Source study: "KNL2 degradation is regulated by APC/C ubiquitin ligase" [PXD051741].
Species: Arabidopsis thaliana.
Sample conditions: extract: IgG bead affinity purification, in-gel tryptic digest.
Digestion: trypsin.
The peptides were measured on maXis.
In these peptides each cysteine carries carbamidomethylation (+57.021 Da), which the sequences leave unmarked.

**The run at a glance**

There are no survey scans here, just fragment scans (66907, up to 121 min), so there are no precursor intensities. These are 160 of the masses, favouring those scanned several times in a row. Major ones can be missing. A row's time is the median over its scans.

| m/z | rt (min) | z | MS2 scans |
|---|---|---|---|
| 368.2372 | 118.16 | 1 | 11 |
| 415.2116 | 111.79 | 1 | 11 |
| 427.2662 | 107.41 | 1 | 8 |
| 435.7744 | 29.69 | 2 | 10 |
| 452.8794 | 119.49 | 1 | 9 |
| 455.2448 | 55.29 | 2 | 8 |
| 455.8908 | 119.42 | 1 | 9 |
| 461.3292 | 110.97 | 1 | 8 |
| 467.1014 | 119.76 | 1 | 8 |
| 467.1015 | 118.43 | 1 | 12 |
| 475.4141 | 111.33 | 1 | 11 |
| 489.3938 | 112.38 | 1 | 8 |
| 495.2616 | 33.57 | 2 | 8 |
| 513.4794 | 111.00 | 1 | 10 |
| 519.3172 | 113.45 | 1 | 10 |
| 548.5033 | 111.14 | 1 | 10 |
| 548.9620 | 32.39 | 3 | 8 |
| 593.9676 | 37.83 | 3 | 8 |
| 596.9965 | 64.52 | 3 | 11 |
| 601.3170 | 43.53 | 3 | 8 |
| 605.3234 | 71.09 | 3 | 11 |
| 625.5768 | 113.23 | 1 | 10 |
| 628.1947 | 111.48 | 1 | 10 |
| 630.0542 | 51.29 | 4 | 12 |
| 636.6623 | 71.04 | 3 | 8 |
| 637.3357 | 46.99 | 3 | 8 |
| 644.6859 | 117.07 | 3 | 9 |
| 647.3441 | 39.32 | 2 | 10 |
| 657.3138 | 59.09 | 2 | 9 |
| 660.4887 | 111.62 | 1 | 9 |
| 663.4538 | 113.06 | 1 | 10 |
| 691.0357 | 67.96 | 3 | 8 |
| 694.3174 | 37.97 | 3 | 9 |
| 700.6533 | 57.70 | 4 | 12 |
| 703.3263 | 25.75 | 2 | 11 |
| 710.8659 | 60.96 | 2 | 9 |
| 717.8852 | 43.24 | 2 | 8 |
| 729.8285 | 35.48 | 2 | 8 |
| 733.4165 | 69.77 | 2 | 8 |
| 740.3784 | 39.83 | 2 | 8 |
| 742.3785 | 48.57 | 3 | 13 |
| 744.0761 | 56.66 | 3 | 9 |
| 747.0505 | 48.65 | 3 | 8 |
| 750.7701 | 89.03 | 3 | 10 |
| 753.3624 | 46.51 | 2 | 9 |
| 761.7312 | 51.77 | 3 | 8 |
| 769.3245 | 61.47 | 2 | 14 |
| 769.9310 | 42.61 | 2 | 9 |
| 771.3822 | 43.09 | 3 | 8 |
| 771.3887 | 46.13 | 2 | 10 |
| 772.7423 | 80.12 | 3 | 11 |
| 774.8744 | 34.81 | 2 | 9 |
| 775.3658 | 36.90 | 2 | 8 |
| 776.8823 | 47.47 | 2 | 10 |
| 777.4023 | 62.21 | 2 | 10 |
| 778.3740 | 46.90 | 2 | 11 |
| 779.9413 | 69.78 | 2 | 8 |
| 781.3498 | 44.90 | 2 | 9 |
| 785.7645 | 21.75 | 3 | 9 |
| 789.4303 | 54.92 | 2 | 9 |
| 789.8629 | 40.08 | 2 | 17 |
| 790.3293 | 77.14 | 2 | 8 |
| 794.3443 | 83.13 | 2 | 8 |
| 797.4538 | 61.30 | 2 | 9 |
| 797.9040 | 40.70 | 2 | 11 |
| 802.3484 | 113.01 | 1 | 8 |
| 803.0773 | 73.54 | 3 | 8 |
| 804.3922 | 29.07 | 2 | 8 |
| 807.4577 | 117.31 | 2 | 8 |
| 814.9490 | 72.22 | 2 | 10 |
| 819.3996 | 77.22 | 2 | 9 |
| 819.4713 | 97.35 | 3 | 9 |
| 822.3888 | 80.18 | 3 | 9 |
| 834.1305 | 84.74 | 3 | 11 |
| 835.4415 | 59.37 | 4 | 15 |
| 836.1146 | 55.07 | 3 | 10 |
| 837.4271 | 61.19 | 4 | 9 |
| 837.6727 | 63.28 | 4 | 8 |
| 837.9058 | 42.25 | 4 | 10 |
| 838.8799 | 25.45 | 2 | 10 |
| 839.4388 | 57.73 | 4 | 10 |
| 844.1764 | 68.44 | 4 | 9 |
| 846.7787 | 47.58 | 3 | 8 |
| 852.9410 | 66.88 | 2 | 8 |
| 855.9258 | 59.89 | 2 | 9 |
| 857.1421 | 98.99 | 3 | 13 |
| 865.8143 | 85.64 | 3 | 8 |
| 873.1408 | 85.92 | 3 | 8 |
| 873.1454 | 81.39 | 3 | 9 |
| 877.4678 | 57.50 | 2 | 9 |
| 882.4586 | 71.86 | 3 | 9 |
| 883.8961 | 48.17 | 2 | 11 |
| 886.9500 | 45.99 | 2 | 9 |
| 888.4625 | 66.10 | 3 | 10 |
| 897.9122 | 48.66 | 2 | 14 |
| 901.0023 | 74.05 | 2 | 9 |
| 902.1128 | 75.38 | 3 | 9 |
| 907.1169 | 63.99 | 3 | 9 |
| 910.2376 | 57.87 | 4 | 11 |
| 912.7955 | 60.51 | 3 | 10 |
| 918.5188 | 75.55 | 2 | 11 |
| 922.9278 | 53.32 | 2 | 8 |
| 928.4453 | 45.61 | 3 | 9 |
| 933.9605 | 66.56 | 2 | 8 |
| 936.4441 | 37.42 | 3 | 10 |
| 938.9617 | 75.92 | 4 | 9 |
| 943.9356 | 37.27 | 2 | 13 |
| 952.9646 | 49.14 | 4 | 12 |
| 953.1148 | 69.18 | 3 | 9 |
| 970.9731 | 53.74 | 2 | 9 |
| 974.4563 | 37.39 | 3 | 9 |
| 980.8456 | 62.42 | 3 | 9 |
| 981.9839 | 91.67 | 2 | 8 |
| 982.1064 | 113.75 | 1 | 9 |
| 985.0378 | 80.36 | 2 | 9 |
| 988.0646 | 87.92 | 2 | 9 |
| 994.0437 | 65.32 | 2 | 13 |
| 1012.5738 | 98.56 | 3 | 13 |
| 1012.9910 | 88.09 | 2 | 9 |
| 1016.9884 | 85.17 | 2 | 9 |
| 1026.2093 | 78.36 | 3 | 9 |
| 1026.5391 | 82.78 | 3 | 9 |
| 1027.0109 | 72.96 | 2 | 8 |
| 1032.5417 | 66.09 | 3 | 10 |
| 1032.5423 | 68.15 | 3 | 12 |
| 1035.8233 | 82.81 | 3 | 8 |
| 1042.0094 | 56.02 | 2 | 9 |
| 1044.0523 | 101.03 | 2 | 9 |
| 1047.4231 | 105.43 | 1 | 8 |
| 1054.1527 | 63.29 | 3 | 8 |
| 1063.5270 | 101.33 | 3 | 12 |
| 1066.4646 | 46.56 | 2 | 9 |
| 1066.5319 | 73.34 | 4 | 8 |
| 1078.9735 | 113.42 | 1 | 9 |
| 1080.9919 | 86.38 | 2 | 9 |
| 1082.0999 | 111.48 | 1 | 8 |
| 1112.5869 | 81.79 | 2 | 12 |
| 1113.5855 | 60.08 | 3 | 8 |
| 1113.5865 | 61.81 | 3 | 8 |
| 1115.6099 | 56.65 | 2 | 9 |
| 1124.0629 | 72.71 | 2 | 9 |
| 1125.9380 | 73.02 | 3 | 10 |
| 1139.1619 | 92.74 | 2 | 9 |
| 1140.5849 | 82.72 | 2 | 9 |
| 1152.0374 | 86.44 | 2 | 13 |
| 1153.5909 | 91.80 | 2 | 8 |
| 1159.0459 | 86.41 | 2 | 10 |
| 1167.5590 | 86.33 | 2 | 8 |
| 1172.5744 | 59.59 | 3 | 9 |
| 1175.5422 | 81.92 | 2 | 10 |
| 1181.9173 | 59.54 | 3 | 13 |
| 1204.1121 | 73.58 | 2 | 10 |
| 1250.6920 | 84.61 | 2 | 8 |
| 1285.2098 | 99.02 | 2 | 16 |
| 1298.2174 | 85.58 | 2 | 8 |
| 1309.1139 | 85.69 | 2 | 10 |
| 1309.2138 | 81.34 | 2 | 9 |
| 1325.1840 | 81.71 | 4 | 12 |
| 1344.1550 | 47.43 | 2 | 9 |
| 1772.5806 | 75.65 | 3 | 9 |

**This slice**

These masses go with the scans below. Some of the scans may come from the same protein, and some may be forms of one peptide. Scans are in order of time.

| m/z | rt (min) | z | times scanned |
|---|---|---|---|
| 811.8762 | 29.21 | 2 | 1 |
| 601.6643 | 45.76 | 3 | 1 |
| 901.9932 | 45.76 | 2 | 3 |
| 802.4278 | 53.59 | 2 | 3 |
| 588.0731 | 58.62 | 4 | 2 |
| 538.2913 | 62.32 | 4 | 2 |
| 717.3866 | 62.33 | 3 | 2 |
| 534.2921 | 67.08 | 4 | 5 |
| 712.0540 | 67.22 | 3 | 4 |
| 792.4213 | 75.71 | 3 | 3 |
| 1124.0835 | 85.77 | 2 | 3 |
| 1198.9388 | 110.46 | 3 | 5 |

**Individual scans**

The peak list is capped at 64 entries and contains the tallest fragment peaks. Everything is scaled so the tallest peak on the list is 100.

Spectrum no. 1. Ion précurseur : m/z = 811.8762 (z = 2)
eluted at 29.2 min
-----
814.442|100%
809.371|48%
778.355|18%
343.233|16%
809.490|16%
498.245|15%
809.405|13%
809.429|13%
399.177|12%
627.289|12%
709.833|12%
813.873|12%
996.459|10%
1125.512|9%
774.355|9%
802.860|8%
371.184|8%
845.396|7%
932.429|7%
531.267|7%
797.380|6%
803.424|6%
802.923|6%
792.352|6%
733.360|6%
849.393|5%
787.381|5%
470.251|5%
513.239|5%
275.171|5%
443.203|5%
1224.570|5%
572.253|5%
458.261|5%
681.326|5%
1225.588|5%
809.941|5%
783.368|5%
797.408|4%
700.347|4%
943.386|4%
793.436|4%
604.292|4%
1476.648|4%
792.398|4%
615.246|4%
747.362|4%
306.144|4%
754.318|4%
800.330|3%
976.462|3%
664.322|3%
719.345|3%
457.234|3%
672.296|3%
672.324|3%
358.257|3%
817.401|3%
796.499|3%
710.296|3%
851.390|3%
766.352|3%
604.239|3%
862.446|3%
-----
Candidate peptides: {"GFGHVEFASSEEAQK": "99%"}
From: Nucleolin 1 (NUCL1, Q9FVQ1)
Labelled peaks:
y2+: 275.171
int FAS: 306.144
a4+: 371.184
b4+: 399.177
y4-H2O+: 457.234
a5+: 470.251
b5+: 498.245
y5+: 604.292
b6+: 627.289
y12++: 681.326
y13++: 709.833
b7+: 774.355
y7+: 778.355
y14++: 783.368
parent-H2O++: 802.860
a8+: 817.401
b8+: 845.396
y8+: 849.393
b9+: 932.429
y9+: 996.459
y10+: 1125.512
y11+: 1224.570
b14+: 1476.648

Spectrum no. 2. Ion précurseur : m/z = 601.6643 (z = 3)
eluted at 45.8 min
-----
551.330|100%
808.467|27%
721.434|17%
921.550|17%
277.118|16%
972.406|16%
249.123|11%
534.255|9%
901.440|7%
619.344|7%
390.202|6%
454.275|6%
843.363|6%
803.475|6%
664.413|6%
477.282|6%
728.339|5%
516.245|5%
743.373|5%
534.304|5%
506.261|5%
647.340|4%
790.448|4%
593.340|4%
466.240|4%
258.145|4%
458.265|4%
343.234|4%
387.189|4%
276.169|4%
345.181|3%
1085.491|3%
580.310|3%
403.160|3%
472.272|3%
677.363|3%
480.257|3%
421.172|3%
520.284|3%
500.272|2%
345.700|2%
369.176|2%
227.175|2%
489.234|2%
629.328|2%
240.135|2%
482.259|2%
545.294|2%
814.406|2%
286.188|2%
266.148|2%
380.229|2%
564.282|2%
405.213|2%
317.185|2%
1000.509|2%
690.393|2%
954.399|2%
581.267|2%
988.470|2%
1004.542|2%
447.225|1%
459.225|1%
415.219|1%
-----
Candidate peptides: {"LTHQLPLVSAYSQFAK": "90%"}
From: Carbon catabolite repressor protein 4 homolog 1 (CCR4-1, Q8W0Z9)
Labelled peaks:
b6++: 345.700
b4+: 480.257
y5+: 580.310
b5+: 593.340
b12-NH3++: 647.340
b6+: 690.393
y6+: 743.373
b7+: 803.475
y7+: 814.406
y8+: 901.440
y9+: 1000.509

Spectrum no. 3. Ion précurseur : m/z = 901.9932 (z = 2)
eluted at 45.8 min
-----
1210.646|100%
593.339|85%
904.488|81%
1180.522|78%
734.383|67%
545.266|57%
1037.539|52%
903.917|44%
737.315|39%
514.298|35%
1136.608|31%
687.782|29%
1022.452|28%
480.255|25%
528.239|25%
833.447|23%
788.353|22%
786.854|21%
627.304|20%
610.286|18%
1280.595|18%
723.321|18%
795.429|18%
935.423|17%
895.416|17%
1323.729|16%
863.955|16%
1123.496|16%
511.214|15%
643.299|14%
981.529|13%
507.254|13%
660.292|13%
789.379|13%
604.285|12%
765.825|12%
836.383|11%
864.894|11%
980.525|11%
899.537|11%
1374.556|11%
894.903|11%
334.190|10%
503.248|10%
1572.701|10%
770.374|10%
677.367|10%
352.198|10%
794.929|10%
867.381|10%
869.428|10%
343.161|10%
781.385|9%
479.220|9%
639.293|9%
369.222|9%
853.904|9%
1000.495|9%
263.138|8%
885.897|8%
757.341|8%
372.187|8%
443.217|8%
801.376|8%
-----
Candidate peptides: {"LTHQLPLVSAYSQFAK": "90%"}
From: Carbon catabolite repressor protein 4 homolog 1 (CCR4-1, Q8W0Z9)
Labelled peaks:
b3-H2O+: 334.190
b3+: 352.198
b4+: 480.255
b5+: 593.339
y14++: 794.929
y14++ M+1: 795.429
y11+: 1210.646
y12+: 1323.729

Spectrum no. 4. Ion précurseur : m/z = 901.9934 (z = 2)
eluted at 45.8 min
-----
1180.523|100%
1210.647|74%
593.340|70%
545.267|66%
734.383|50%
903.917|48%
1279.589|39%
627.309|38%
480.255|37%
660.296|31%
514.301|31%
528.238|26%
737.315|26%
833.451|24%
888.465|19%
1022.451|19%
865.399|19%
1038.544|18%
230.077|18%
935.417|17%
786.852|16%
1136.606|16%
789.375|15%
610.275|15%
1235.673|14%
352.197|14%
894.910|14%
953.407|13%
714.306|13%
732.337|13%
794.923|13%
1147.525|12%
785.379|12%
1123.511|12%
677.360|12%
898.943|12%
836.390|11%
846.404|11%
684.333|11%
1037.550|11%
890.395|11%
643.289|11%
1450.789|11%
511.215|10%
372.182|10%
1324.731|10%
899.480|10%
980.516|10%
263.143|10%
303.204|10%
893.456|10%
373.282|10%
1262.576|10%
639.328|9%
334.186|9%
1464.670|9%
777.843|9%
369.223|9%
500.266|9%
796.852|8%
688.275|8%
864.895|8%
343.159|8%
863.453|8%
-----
Same precursor as scan 3 and at about the same time. Shared peaks include scan 3's b3+, b4+, b5+, y11+ and y14++.
Candidate peptides: {"LTHQLPLVSAYSQFAK": "90%"}
From: Carbon catabolite repressor protein 4 homolog 1 (CCR4-1, Q8W0Z9)
Labelled peaks:
b3-H2O+: 334.186
b3+: 352.197
b4+: 480.255
b5+: 593.340
y14++: 794.923
y11+: 1210.647

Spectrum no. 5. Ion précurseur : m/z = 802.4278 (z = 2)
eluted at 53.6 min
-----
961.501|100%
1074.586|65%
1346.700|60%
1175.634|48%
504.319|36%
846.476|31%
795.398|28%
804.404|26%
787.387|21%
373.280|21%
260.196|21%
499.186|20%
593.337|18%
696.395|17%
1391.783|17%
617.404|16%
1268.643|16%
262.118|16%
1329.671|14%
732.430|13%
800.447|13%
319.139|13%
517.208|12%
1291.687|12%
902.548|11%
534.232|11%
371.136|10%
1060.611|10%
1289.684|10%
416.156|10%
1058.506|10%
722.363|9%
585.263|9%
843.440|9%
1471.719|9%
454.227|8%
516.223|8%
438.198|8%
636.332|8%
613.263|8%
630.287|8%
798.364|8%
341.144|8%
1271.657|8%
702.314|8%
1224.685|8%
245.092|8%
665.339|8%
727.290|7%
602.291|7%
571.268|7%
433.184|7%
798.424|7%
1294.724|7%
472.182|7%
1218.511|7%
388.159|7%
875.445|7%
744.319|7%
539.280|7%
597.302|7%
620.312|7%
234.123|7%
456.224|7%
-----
Candidate peptides: {"LTHQLPLVSAYSQF": "55%"}
From: Carbon catabolite repressor protein 4 homolog 1 (CCR4-1, Q8W0Z9), if the peptide is right
Labelled peaks:
b5+: 593.337
y6+: 702.314
b8+: 902.548
b10+: 1060.611

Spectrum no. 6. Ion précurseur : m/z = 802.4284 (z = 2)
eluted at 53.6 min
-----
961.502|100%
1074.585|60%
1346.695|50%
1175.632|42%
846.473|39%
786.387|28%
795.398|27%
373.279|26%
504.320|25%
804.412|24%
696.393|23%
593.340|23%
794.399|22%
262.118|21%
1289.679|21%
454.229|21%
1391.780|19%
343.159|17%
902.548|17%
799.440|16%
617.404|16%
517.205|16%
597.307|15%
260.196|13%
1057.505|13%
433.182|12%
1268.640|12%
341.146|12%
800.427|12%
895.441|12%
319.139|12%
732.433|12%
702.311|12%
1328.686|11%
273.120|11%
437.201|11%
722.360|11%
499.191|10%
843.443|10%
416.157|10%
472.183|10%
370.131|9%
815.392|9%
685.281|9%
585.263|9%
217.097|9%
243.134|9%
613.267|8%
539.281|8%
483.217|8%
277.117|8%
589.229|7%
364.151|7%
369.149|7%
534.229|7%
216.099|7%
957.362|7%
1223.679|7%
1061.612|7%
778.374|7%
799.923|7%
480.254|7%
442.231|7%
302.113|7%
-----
Relative to scan 2, the neutral mass is about 199.13 Da lighter. The peaks in common include that scan's b4+ and b5+. Shifted by that mass: scan 2's y8+ to 702.311 (y6+ here).
Candidate peptides: {"LTHQLPLVSAYSQF": "75%"}
From: Carbon catabolite repressor protein 4 homolog 1 (CCR4-1, Q8W0Z9), if the peptide is right
Labelled peaks:
y2-NH3+: 277.117
y3-NH3+: 364.151
b4+: 480.254
b5+: 593.340
y6-NH3+: 685.281
y6+: 702.311
b8+: 902.548
b11+: 1223.679

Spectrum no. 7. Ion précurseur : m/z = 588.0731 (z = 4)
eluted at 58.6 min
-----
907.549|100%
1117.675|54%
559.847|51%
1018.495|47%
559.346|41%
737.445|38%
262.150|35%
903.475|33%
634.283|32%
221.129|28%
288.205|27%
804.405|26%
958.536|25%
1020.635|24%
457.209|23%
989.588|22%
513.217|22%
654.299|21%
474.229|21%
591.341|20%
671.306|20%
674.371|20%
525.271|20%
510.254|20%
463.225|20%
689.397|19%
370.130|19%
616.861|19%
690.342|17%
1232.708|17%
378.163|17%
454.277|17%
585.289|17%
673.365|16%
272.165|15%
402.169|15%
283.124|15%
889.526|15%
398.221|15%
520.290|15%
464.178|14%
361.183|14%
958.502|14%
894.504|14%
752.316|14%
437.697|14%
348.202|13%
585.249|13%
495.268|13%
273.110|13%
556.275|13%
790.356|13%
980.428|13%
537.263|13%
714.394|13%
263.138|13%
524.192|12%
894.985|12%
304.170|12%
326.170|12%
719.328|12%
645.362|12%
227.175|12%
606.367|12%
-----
Candidate peptides: {"VDPLHPDLMVDPLGILRPHSK": "90%"}
From: Carbon catabolite repressor protein 4 homolog 1 (CCR4-1, Q8W0Z9)
Labelled peaks:
y5-NH3++: 304.170
int DPL: 326.170
int PLH: 348.202
y8++: 454.277
int PDLM: 457.209
y10++: 559.346
y10++ M+1: 559.847
y11++: 616.861
int PDLMVD: 671.306
int PLHPDL: 673.365
y6+: 737.445
y8-H2O+: 889.526
y16++: 894.504
y8+: 907.549
b9+: 1018.495
y9+: 1020.635
y10+: 1117.675
y11+: 1232.708

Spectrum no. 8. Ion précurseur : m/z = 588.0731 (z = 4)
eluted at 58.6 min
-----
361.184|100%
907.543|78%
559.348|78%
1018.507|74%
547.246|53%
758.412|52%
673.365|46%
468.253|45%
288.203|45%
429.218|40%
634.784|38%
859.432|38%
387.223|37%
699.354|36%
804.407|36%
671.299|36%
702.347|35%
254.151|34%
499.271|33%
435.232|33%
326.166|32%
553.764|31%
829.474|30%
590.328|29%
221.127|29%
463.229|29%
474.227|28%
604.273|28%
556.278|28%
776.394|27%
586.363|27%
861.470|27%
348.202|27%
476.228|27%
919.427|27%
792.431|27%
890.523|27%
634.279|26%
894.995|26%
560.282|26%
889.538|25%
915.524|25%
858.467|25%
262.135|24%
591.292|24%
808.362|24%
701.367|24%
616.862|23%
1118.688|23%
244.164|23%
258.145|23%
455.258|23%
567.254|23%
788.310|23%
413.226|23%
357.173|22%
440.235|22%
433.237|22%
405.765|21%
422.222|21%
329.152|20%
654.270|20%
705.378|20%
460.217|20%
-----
The same precursor as scan 7 and at about the same time. The peaks in common include that scan's b9+, y8+, y10++ and y11++.
Candidate peptides: {"VDPLHPDLMVDPLGILRPHSK": "90%"}
From: Carbon catabolite repressor protein 4 homolog 1 (CCR4-1, Q8W0Z9)
Labelled peaks:
b8-H2O++: 435.232
y10++: 559.348
y11++: 616.862
y8-H2O+: 889.538
y8-NH3+: 890.523
y8+: 907.543
b9+: 1018.507

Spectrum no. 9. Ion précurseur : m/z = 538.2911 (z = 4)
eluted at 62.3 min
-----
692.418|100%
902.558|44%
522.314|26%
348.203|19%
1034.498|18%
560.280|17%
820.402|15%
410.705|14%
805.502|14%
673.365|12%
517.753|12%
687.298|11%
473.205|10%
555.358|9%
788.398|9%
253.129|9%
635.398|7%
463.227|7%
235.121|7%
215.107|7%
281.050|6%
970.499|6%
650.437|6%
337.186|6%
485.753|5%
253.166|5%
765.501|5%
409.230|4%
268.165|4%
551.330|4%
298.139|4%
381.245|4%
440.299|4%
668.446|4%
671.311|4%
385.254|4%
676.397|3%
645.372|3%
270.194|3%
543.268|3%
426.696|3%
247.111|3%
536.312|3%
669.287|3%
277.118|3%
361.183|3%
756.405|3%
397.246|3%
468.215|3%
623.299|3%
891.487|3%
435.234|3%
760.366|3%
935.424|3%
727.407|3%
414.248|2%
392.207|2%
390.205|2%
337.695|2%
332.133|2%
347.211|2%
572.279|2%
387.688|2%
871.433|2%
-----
Candidate peptides: {"VDPLHPDLM(ox)VDPLGILRPH": "98%"}
From: Carbon catabolite repressor protein 4 homolog 1 (CCR4-1, Q8W0Z9)
Labelled peaks:
y2-H2O+: 235.121
int M(ox)V: 247.111
y2+: 253.129
int PLG: 268.165
int LR: 270.194
int PLH: 348.203
b7++: 387.688
y3-NH3+: 392.207
y3+: 409.230
b8-H2O++: 435.234
int GILR: 440.299
int DPLH: 463.227
int PDLM(ox): 473.205
b9++: 517.753
y4+: 522.314
int PLHPD: 560.280
y5+: 635.398
int PLGILR: 650.437
int PLHPDL: 673.365
int PDLM(ox)VD: 687.298
y6+: 692.418
y7+: 805.502
y8+: 902.558
b9-CH4SO+: 970.499
b9+: 1034.498

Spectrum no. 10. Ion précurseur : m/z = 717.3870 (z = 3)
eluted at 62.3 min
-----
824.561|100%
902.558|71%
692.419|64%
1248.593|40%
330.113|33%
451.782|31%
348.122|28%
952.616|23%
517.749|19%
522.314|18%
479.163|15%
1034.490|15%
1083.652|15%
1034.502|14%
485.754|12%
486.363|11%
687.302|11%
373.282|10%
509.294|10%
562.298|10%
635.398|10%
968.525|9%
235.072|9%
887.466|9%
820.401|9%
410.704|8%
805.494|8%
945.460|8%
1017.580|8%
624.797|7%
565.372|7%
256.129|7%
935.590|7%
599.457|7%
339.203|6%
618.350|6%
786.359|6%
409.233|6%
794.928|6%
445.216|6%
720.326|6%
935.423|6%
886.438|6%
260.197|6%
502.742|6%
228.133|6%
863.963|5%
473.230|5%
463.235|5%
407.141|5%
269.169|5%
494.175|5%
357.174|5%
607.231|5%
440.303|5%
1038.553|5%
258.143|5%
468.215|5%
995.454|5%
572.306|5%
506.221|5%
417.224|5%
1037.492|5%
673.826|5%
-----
Same neutral mass as scan 9, at another charge and at about the same time. Recurring here: that scan's b9+, b9++, y3+, y4+, y5+, y6+, y7+ and y8+.
Candidate peptides: {"VDPLHPDLM(ox)VDPLGILRPH": "99%"}
From: Carbon catabolite repressor protein 4 homolog 1 (CCR4-1, Q8W0Z9)
Labelled peaks:
y3+: 409.233
y8++: 451.782
y9++: 509.294
b9++: 517.749
y4+: 522.314
b5+: 562.298
b11++: 624.797
y5+: 635.398
int PDLM(ox)VD: 687.302
y6+: 692.419
y14++: 794.928
y7+: 805.494
b8+: 887.466
y8+: 902.558
y17++: 968.525
y9+: 1017.580
b9+: 1034.502
b11+: 1248.593

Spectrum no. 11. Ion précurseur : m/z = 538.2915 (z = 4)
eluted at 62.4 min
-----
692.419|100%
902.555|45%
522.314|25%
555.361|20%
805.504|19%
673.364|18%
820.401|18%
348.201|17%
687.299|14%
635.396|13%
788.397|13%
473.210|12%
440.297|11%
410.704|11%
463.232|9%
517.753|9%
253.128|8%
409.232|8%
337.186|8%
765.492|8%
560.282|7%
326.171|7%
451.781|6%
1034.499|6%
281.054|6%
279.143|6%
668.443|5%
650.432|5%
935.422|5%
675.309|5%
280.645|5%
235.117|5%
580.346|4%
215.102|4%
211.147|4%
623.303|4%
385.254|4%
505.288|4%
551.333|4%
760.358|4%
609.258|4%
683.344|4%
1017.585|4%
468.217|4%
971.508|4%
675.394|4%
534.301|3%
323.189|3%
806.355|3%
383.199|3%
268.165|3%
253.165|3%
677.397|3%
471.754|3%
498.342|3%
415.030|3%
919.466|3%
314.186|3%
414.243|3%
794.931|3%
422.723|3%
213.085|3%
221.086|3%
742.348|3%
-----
Same precursor as scan 9 and at about the same time. Recurring here: scan 9's b9++, y2+, y3+, y4+, y5+, y6+, y7+ and y8+.
Candidate peptides: {"VDPLHPDLM(ox)VDPLGILRPH": "99%"}
From: Carbon catabolite repressor protein 4 homolog 1 (CCR4-1, Q8W0Z9)
Labelled peaks:
int DP: 213.085
b2+: 215.102
y2-H2O+: 235.117
y2+: 253.128
int PLG: 268.165
int DPL: 326.171
int PLH: 348.201
y3+: 409.232
int GILR: 440.297
y8++: 451.781
int DPLH: 463.232
int PDLM(ox): 473.210
y4-NH3+: 505.288
b9++: 517.753
y4+: 522.314
int PLHPD: 560.282
y5+: 635.396
int PLGILR: 650.432
int PLHPDL: 673.364
y6-NH3+: 675.394
int PDLM(ox)VD: 687.299
y6+: 692.419
y14++: 794.931
y7+: 805.504
y8+: 902.555
y9+: 1017.585
b9+: 1034.499

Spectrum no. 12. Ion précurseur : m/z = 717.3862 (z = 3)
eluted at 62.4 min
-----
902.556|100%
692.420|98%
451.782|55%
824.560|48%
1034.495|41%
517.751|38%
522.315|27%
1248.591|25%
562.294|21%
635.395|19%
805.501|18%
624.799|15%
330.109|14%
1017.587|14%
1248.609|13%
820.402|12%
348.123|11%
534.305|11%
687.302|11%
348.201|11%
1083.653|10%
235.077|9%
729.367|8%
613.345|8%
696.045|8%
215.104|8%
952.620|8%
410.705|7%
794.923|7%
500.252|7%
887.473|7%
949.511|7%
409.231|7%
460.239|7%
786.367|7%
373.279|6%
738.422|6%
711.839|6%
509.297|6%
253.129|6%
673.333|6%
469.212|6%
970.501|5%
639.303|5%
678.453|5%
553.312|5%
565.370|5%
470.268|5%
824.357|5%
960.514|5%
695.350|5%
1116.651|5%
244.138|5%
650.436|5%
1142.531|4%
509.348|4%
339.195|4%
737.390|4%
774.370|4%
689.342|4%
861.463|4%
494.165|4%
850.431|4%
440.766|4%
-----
Same neutral mass as scan 11, in a different charge state and at about the same time. The peaks in common include scan 11's y4+, y5+, y6+, y7+, y8+, y8++, y9+ and y14++.
Candidate peptides: {"VDPLHPDLM(ox)VDPLGILRPH": "99%"}
From: Carbon catabolite repressor protein 4 homolog 1 (CCR4-1, Q8W0Z9)
Labelled peaks:
b2+: 215.104
y2+: 253.129
int PLH: 348.201
y3+: 409.231
y8++: 451.782
y9++: 509.297
b9++: 517.751
y4+: 522.315
a5+: 534.305
b5+: 562.294
b11++: 624.799
y5+: 635.395
int PLGILR: 650.436
b12++: 673.333
int PDLM(ox)VD: 687.302
y6+: 692.420
y13-H2O++: 737.390
b7+: 774.370
y14++: 794.923
y7+: 805.501
y8+: 902.556
b17++: 949.511
b9-CH4SO+: 970.501
y9+: 1017.587
b9+: 1034.495
y10+: 1116.651
b11+: 1248.591

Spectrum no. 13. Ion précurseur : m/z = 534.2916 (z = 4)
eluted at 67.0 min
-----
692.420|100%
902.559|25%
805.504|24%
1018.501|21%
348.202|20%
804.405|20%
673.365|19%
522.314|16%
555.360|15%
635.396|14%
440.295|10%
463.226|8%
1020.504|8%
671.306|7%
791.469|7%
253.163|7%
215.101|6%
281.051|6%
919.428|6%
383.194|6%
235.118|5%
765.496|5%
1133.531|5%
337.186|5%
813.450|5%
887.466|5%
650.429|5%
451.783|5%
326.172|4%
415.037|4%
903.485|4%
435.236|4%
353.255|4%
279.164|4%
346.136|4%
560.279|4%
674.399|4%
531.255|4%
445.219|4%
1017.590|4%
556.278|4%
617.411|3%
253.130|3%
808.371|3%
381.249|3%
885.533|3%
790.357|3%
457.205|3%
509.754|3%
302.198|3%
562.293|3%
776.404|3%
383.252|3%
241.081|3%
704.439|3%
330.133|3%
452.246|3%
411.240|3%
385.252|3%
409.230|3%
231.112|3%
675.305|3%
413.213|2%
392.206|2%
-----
Relative to scan 9, this peptide measures about 16.00 Da lighter. Shared peaks include that scan's y2+, y3+, y4+, y5+, y6+, y7+ and y8+. Shifted by that mass, divided by the ion's charge: that scan's b9+ to 1018.501, b9++ to 509.754.
Candidate peptides: {"VDPLHPDLMVDPLGILRPH": "99%"}
From: Carbon catabolite repressor protein 4 homolog 1 (CCR4-1, Q8W0Z9)
Labelled peaks:
b2+: 215.101
y2-H2O+: 235.118
y2+: 253.130
int DPL: 326.172
int PLH: 348.202
int PLGI: 381.249
int DPLG: 383.194
y3-NH3+: 392.206
y3+: 409.230
int GILR: 440.295
y8++: 451.783
int DPLH: 463.226
b9++: 509.754
y4+: 522.314
int PDLMV: 556.278
int PLHPD: 560.279
b5+: 562.293
y5+: 635.396
int PDLMVD: 671.306
int PLHPDL: 673.365
y6+: 692.420
y7+: 805.504
y8-NH3+: 885.533
b8+: 887.466
y8+: 902.559
y16-NH3++: 903.485
y9+: 1017.590
b9+: 1018.501

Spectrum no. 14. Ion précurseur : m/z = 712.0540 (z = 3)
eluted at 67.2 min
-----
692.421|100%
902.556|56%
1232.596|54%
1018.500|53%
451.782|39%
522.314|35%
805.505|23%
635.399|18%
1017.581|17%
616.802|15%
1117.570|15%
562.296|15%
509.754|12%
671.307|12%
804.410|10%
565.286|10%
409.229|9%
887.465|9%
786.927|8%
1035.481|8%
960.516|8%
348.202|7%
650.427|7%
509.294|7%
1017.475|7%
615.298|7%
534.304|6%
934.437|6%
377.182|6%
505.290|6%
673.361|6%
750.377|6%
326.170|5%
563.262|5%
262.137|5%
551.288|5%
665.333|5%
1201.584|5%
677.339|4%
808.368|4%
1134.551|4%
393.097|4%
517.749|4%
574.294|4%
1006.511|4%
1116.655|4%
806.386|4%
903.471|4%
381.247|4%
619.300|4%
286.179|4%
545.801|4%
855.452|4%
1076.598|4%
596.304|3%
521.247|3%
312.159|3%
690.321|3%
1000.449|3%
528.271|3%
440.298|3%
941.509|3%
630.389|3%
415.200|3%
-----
The same neutral mass as scan 13, at another charge and at about the same time. Shared peaks include that scan's y3+, y4+, y5+, y6+, y7+, y8+, y8++ and y9+.
Candidate peptides: {"VDPLHPDLMVDPLGILRPH": "99%"}
From: Carbon catabolite repressor protein 4 homolog 1 (CCR4-1, Q8W0Z9)
Labelled peaks:
b3+: 312.159
int DPL: 326.170
int PLH: 348.202
int PLGI: 381.247
y3+: 409.229
int GILR: 440.298
y8++: 451.782
y4-NH3+: 505.290
y9++: 509.294
b9++: 509.754
y4+: 522.314
a5+: 534.304
b5+: 562.296
b11++: 616.802
y5+: 635.399
b12++: 665.333
int PDLMVD: 671.307
int PLHPDL: 673.361
y6+: 692.421
b14++: 750.377
y14++: 786.927
y7+: 805.505
y15++: 855.452
b8+: 887.465
y8+: 902.556
b17++: 941.509
y17++: 960.516
y9+: 1017.581
b9+: 1018.500
y10+: 1116.655
b10+: 1117.570
b11+: 1232.596

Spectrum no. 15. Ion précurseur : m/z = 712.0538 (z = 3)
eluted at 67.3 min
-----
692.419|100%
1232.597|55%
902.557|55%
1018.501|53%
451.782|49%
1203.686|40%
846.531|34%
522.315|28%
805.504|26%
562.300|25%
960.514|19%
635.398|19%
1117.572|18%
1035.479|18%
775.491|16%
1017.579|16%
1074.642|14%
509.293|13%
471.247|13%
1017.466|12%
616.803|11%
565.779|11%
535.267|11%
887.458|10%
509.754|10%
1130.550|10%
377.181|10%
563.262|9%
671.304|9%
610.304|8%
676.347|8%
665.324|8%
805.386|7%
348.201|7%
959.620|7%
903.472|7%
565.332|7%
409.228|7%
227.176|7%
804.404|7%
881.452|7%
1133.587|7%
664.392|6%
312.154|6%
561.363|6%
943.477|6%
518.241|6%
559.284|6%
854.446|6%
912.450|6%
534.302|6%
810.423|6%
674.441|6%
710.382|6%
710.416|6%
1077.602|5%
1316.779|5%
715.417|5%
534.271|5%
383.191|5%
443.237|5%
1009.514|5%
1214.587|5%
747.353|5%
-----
Same precursor as scan 14 and at about the same time. Shared peaks include that scan's y5+, y6+, y7+, y8+, y8++, y9+, y9++ and y17++.
Candidate peptides: {"VDPLHPDLMVDPLGILRPH": "99%"}
From: Carbon catabolite repressor protein 4 homolog 1 (CCR4-1, Q8W0Z9)
Labelled peaks:
int IL: 227.176
b3+: 312.154
int PLH: 348.201
int DPLG: 383.191
y3+: 409.228
y8++: 451.782
y9++: 509.293
b9++: 509.754
y4+: 522.315
a5+: 534.302
b10++: 559.284
b5+: 562.300
b11++: 616.803
y5+: 635.398
b12++: 665.324
int PDLMVD: 671.304
y6+: 692.419
y7+: 805.504
b16-H2O++: 854.446
b8+: 887.458
y8+: 902.557
y17++: 960.514
y18-NH3++: 1009.514
y9+: 1017.579
b9+: 1018.501
b10+: 1117.572
b11-H2O+: 1214.587
b11+: 1232.597

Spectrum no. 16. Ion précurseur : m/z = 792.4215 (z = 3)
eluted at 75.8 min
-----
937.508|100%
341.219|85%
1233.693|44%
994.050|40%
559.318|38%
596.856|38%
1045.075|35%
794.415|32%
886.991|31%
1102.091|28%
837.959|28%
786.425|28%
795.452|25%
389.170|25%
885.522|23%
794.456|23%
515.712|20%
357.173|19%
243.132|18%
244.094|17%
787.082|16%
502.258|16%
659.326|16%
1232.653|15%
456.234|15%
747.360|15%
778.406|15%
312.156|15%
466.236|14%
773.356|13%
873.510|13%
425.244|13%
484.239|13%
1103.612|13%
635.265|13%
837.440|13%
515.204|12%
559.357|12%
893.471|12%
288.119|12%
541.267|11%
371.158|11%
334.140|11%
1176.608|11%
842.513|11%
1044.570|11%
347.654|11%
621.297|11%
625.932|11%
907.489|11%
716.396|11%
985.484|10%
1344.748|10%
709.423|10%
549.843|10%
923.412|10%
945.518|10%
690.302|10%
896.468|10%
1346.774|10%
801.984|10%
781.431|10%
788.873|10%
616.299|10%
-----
Candidate peptides: {"TADTLTVESLLELLDEESLRK": "90%"}
From: Carbon catabolite repressor protein 4 homolog 1 (CCR4-1, Q8W0Z9)
Labelled peaks:
b3+: 288.119
b4-H2O+: 371.158
b4+: 389.170
b5-H2O+: 484.239
b5+: 502.258
parent-H2O+++: 786.425
y14++: 837.440
y15++: 886.991
y16++: 937.508
y17++: 994.050
y18++: 1044.570
y19++: 1102.091
y11+: 1344.748

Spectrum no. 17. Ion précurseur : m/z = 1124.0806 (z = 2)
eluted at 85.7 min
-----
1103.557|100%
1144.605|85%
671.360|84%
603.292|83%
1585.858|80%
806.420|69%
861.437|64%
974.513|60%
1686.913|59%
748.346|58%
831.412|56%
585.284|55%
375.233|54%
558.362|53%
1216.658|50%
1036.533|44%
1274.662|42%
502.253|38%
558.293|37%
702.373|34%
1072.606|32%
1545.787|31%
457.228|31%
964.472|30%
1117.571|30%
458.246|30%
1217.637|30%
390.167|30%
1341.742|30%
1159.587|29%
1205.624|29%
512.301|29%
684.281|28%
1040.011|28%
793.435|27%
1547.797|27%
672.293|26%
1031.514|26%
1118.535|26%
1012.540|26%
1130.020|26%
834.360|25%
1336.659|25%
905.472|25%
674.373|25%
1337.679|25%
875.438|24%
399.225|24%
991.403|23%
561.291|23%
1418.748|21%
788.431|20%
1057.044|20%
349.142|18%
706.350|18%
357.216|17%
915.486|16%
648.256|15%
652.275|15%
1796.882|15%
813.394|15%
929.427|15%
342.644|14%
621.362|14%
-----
Candidate peptides: {"TADTLTVESLLELLDEESLR": "99%"}
From: Carbon catabolite repressor protein 4 homolog 1 (CCR4-1, Q8W0Z9)
Labelled peaks:
y3+: 375.233
b5+: 502.253
b6-H2O+: 585.284
b6+: 603.292
a7+: 674.373
b7+: 702.373
y6+: 748.346
b8-H2O+: 813.394
b8+: 831.412
y7+: 861.437
y8+: 974.513
b10+: 1031.514
y9+: 1103.557
b11+: 1144.605
y10+: 1216.658
y13+: 1545.787

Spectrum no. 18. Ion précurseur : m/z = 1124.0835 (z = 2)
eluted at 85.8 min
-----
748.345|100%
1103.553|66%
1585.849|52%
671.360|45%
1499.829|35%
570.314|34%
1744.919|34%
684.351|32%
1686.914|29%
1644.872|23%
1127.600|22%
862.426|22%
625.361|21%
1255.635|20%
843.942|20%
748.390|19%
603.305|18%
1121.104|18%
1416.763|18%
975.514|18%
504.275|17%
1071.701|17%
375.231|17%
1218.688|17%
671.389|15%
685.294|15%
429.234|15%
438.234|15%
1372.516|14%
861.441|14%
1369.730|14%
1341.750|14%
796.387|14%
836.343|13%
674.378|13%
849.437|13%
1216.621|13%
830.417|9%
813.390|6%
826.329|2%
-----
Same precursor as scan 17 and at about the same time. The peaks in common include scan 17's b6+, y3+, y6+, y7+ and y9+.
Candidate peptides: {"TADTLTVESLLELLDEESLR": "90%"}
From: Carbon catabolite repressor protein 4 homolog 1 (CCR4-1, Q8W0Z9)
Labelled peaks:
y3+: 375.231
int VESL: 429.234
y4+: 504.275
b6+: 603.305
b7-H2O+: 684.351
y6+: 748.345
b8-H2O+: 813.390
y7+: 861.441
y9+: 1103.553
y10+: 1216.621
b12-H2O+: 1255.635
y12+: 1416.763
b14+: 1499.829
y14+: 1644.872

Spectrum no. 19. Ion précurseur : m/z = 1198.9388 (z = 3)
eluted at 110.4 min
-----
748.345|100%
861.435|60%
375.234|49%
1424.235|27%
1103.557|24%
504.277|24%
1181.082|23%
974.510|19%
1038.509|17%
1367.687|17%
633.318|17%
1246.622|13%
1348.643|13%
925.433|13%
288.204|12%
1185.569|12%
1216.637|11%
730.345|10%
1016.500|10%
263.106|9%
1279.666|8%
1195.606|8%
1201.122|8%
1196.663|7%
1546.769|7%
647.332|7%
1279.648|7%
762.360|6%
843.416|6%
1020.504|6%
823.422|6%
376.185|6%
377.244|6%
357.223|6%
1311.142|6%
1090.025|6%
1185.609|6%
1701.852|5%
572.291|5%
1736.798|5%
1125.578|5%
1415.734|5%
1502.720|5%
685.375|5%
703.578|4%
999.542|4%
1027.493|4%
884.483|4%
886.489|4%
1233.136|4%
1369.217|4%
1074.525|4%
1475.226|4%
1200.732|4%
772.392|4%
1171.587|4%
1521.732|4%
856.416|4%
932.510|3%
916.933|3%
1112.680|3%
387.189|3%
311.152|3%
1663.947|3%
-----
Against scan 18, the neutral mass is about 1347.64 Da heavier. Recurring here: scan 18's y3+, y4+, y6+, y7+, y9+ and y10+.
Candidate peptides: {"DFIGTLDYIFYTADTLTVESLLELLDEESLR": "99%"}
From: Carbon catabolite repressor protein 4 homolog 1 (CCR4-1, Q8W0Z9)
Labelled peaks:
b2+: 263.106
y2+: 288.204
y3-H2O+: 357.223
y3+: 375.234
b3+: 376.185
int GTLD: 387.189
y4+: 504.277
y5+: 633.318
b6+: 647.332
y6-H2O+: 730.345
y6+: 748.345
b7+: 762.360
y7-H2O+: 843.416
y7+: 861.435
b8+: 925.433
y8+: 974.510
b9-H2O+: 1020.504
b9+: 1038.509
y9+: 1103.557
b10+: 1185.569
y10+: 1216.637
b11+: 1348.643
b13-H2O+: 1502.720
b15+: 1736.798

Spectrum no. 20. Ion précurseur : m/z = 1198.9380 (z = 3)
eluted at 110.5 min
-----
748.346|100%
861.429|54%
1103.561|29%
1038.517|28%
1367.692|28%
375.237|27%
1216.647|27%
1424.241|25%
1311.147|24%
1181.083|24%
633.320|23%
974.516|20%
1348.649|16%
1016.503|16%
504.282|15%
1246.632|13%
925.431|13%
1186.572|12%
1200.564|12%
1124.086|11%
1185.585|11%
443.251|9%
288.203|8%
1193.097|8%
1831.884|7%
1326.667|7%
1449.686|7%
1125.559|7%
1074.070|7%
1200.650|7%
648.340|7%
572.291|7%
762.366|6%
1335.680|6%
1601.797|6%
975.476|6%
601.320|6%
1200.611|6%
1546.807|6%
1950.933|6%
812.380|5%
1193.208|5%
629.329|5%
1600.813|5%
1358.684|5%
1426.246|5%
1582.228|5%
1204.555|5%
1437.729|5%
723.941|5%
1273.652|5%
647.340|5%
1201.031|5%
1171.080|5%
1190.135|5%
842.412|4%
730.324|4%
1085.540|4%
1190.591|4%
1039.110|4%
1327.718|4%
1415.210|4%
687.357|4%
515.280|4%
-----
Same precursor as scan 19 and at about the same time. Recurring here: that scan's y3+, y4+, y5+, y6+, y7+, y8+, y9+ and y10+.
Candidate peptides: {"DFIGTLDYIFYTADTLTVESLLELLDEESLR": "99%"}
From: Carbon catabolite repressor protein 4 homolog 1 (CCR4-1, Q8W0Z9)
Labelled peaks:
y2+: 288.203
y3+: 375.237
int LTVE: 443.251
y4+: 504.282
b6-H2O+: 629.329
y5+: 633.320
b6+: 647.340
y6+: 748.346
b7+: 762.366
y7+: 861.429
b8+: 925.431
y8+: 974.516
b9+: 1038.517
y9-H2O+: 1085.540
y9+: 1103.561
y20++: 1124.086
b10+: 1185.585
y10+: 1216.647
y23++: 1335.680
b11+: 1348.649
b12+: 1449.686
y28-NH3++: 1601.797
b16-H2O+: 1831.884
b17+: 1950.933

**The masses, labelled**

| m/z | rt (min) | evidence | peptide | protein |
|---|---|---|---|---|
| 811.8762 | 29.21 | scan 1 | GFGHVEFASSEEAQK | NUCL1 |
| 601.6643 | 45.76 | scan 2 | LTHQLPLVSAYSQFAK | CCR4-1 |
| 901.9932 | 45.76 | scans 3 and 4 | LTHQLPLVSAYSQFAK | CCR4-1 |
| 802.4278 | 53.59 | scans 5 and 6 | LTHQLPLVSAYSQF (uncertain) | CCR4-1, if the peptide is right |
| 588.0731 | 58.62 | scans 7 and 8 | VDPLHPDLMVDPLGILRPHSK | CCR4-1 |
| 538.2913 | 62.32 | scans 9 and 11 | VDPLHPDLM(ox)VDPLGILRPH | CCR4-1 |
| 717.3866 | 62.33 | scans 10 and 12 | VDPLHPDLM(ox)VDPLGILRPH | CCR4-1 |
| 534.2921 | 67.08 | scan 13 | VDPLHPDLMVDPLGILRPH | CCR4-1 |
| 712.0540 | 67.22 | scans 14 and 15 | VDPLHPDLMVDPLGILRPH | CCR4-1 |
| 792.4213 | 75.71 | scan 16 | TADTLTVESLLELLDEESLRK | CCR4-1 |
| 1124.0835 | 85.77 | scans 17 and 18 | TADTLTVESLLELLDEESLR | CCR4-1 |
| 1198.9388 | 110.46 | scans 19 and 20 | DFIGTLDYIFYTADTLTVESLLELLDEESLR | CCR4-1 |

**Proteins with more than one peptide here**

- Scans 2, 3, 4, 7, 8, 9, 10, 11, 12, 13, 14, 15, 16, 17, 18, 19 and 20: 6 peptides of Carbon catabolite repressor protein 4 homolog 1 (CCR4-1, Q8W0Z9). These scans cover residues 474-510 and 539-570 of its 602 residues. Scans 5 and 6 may belong here too.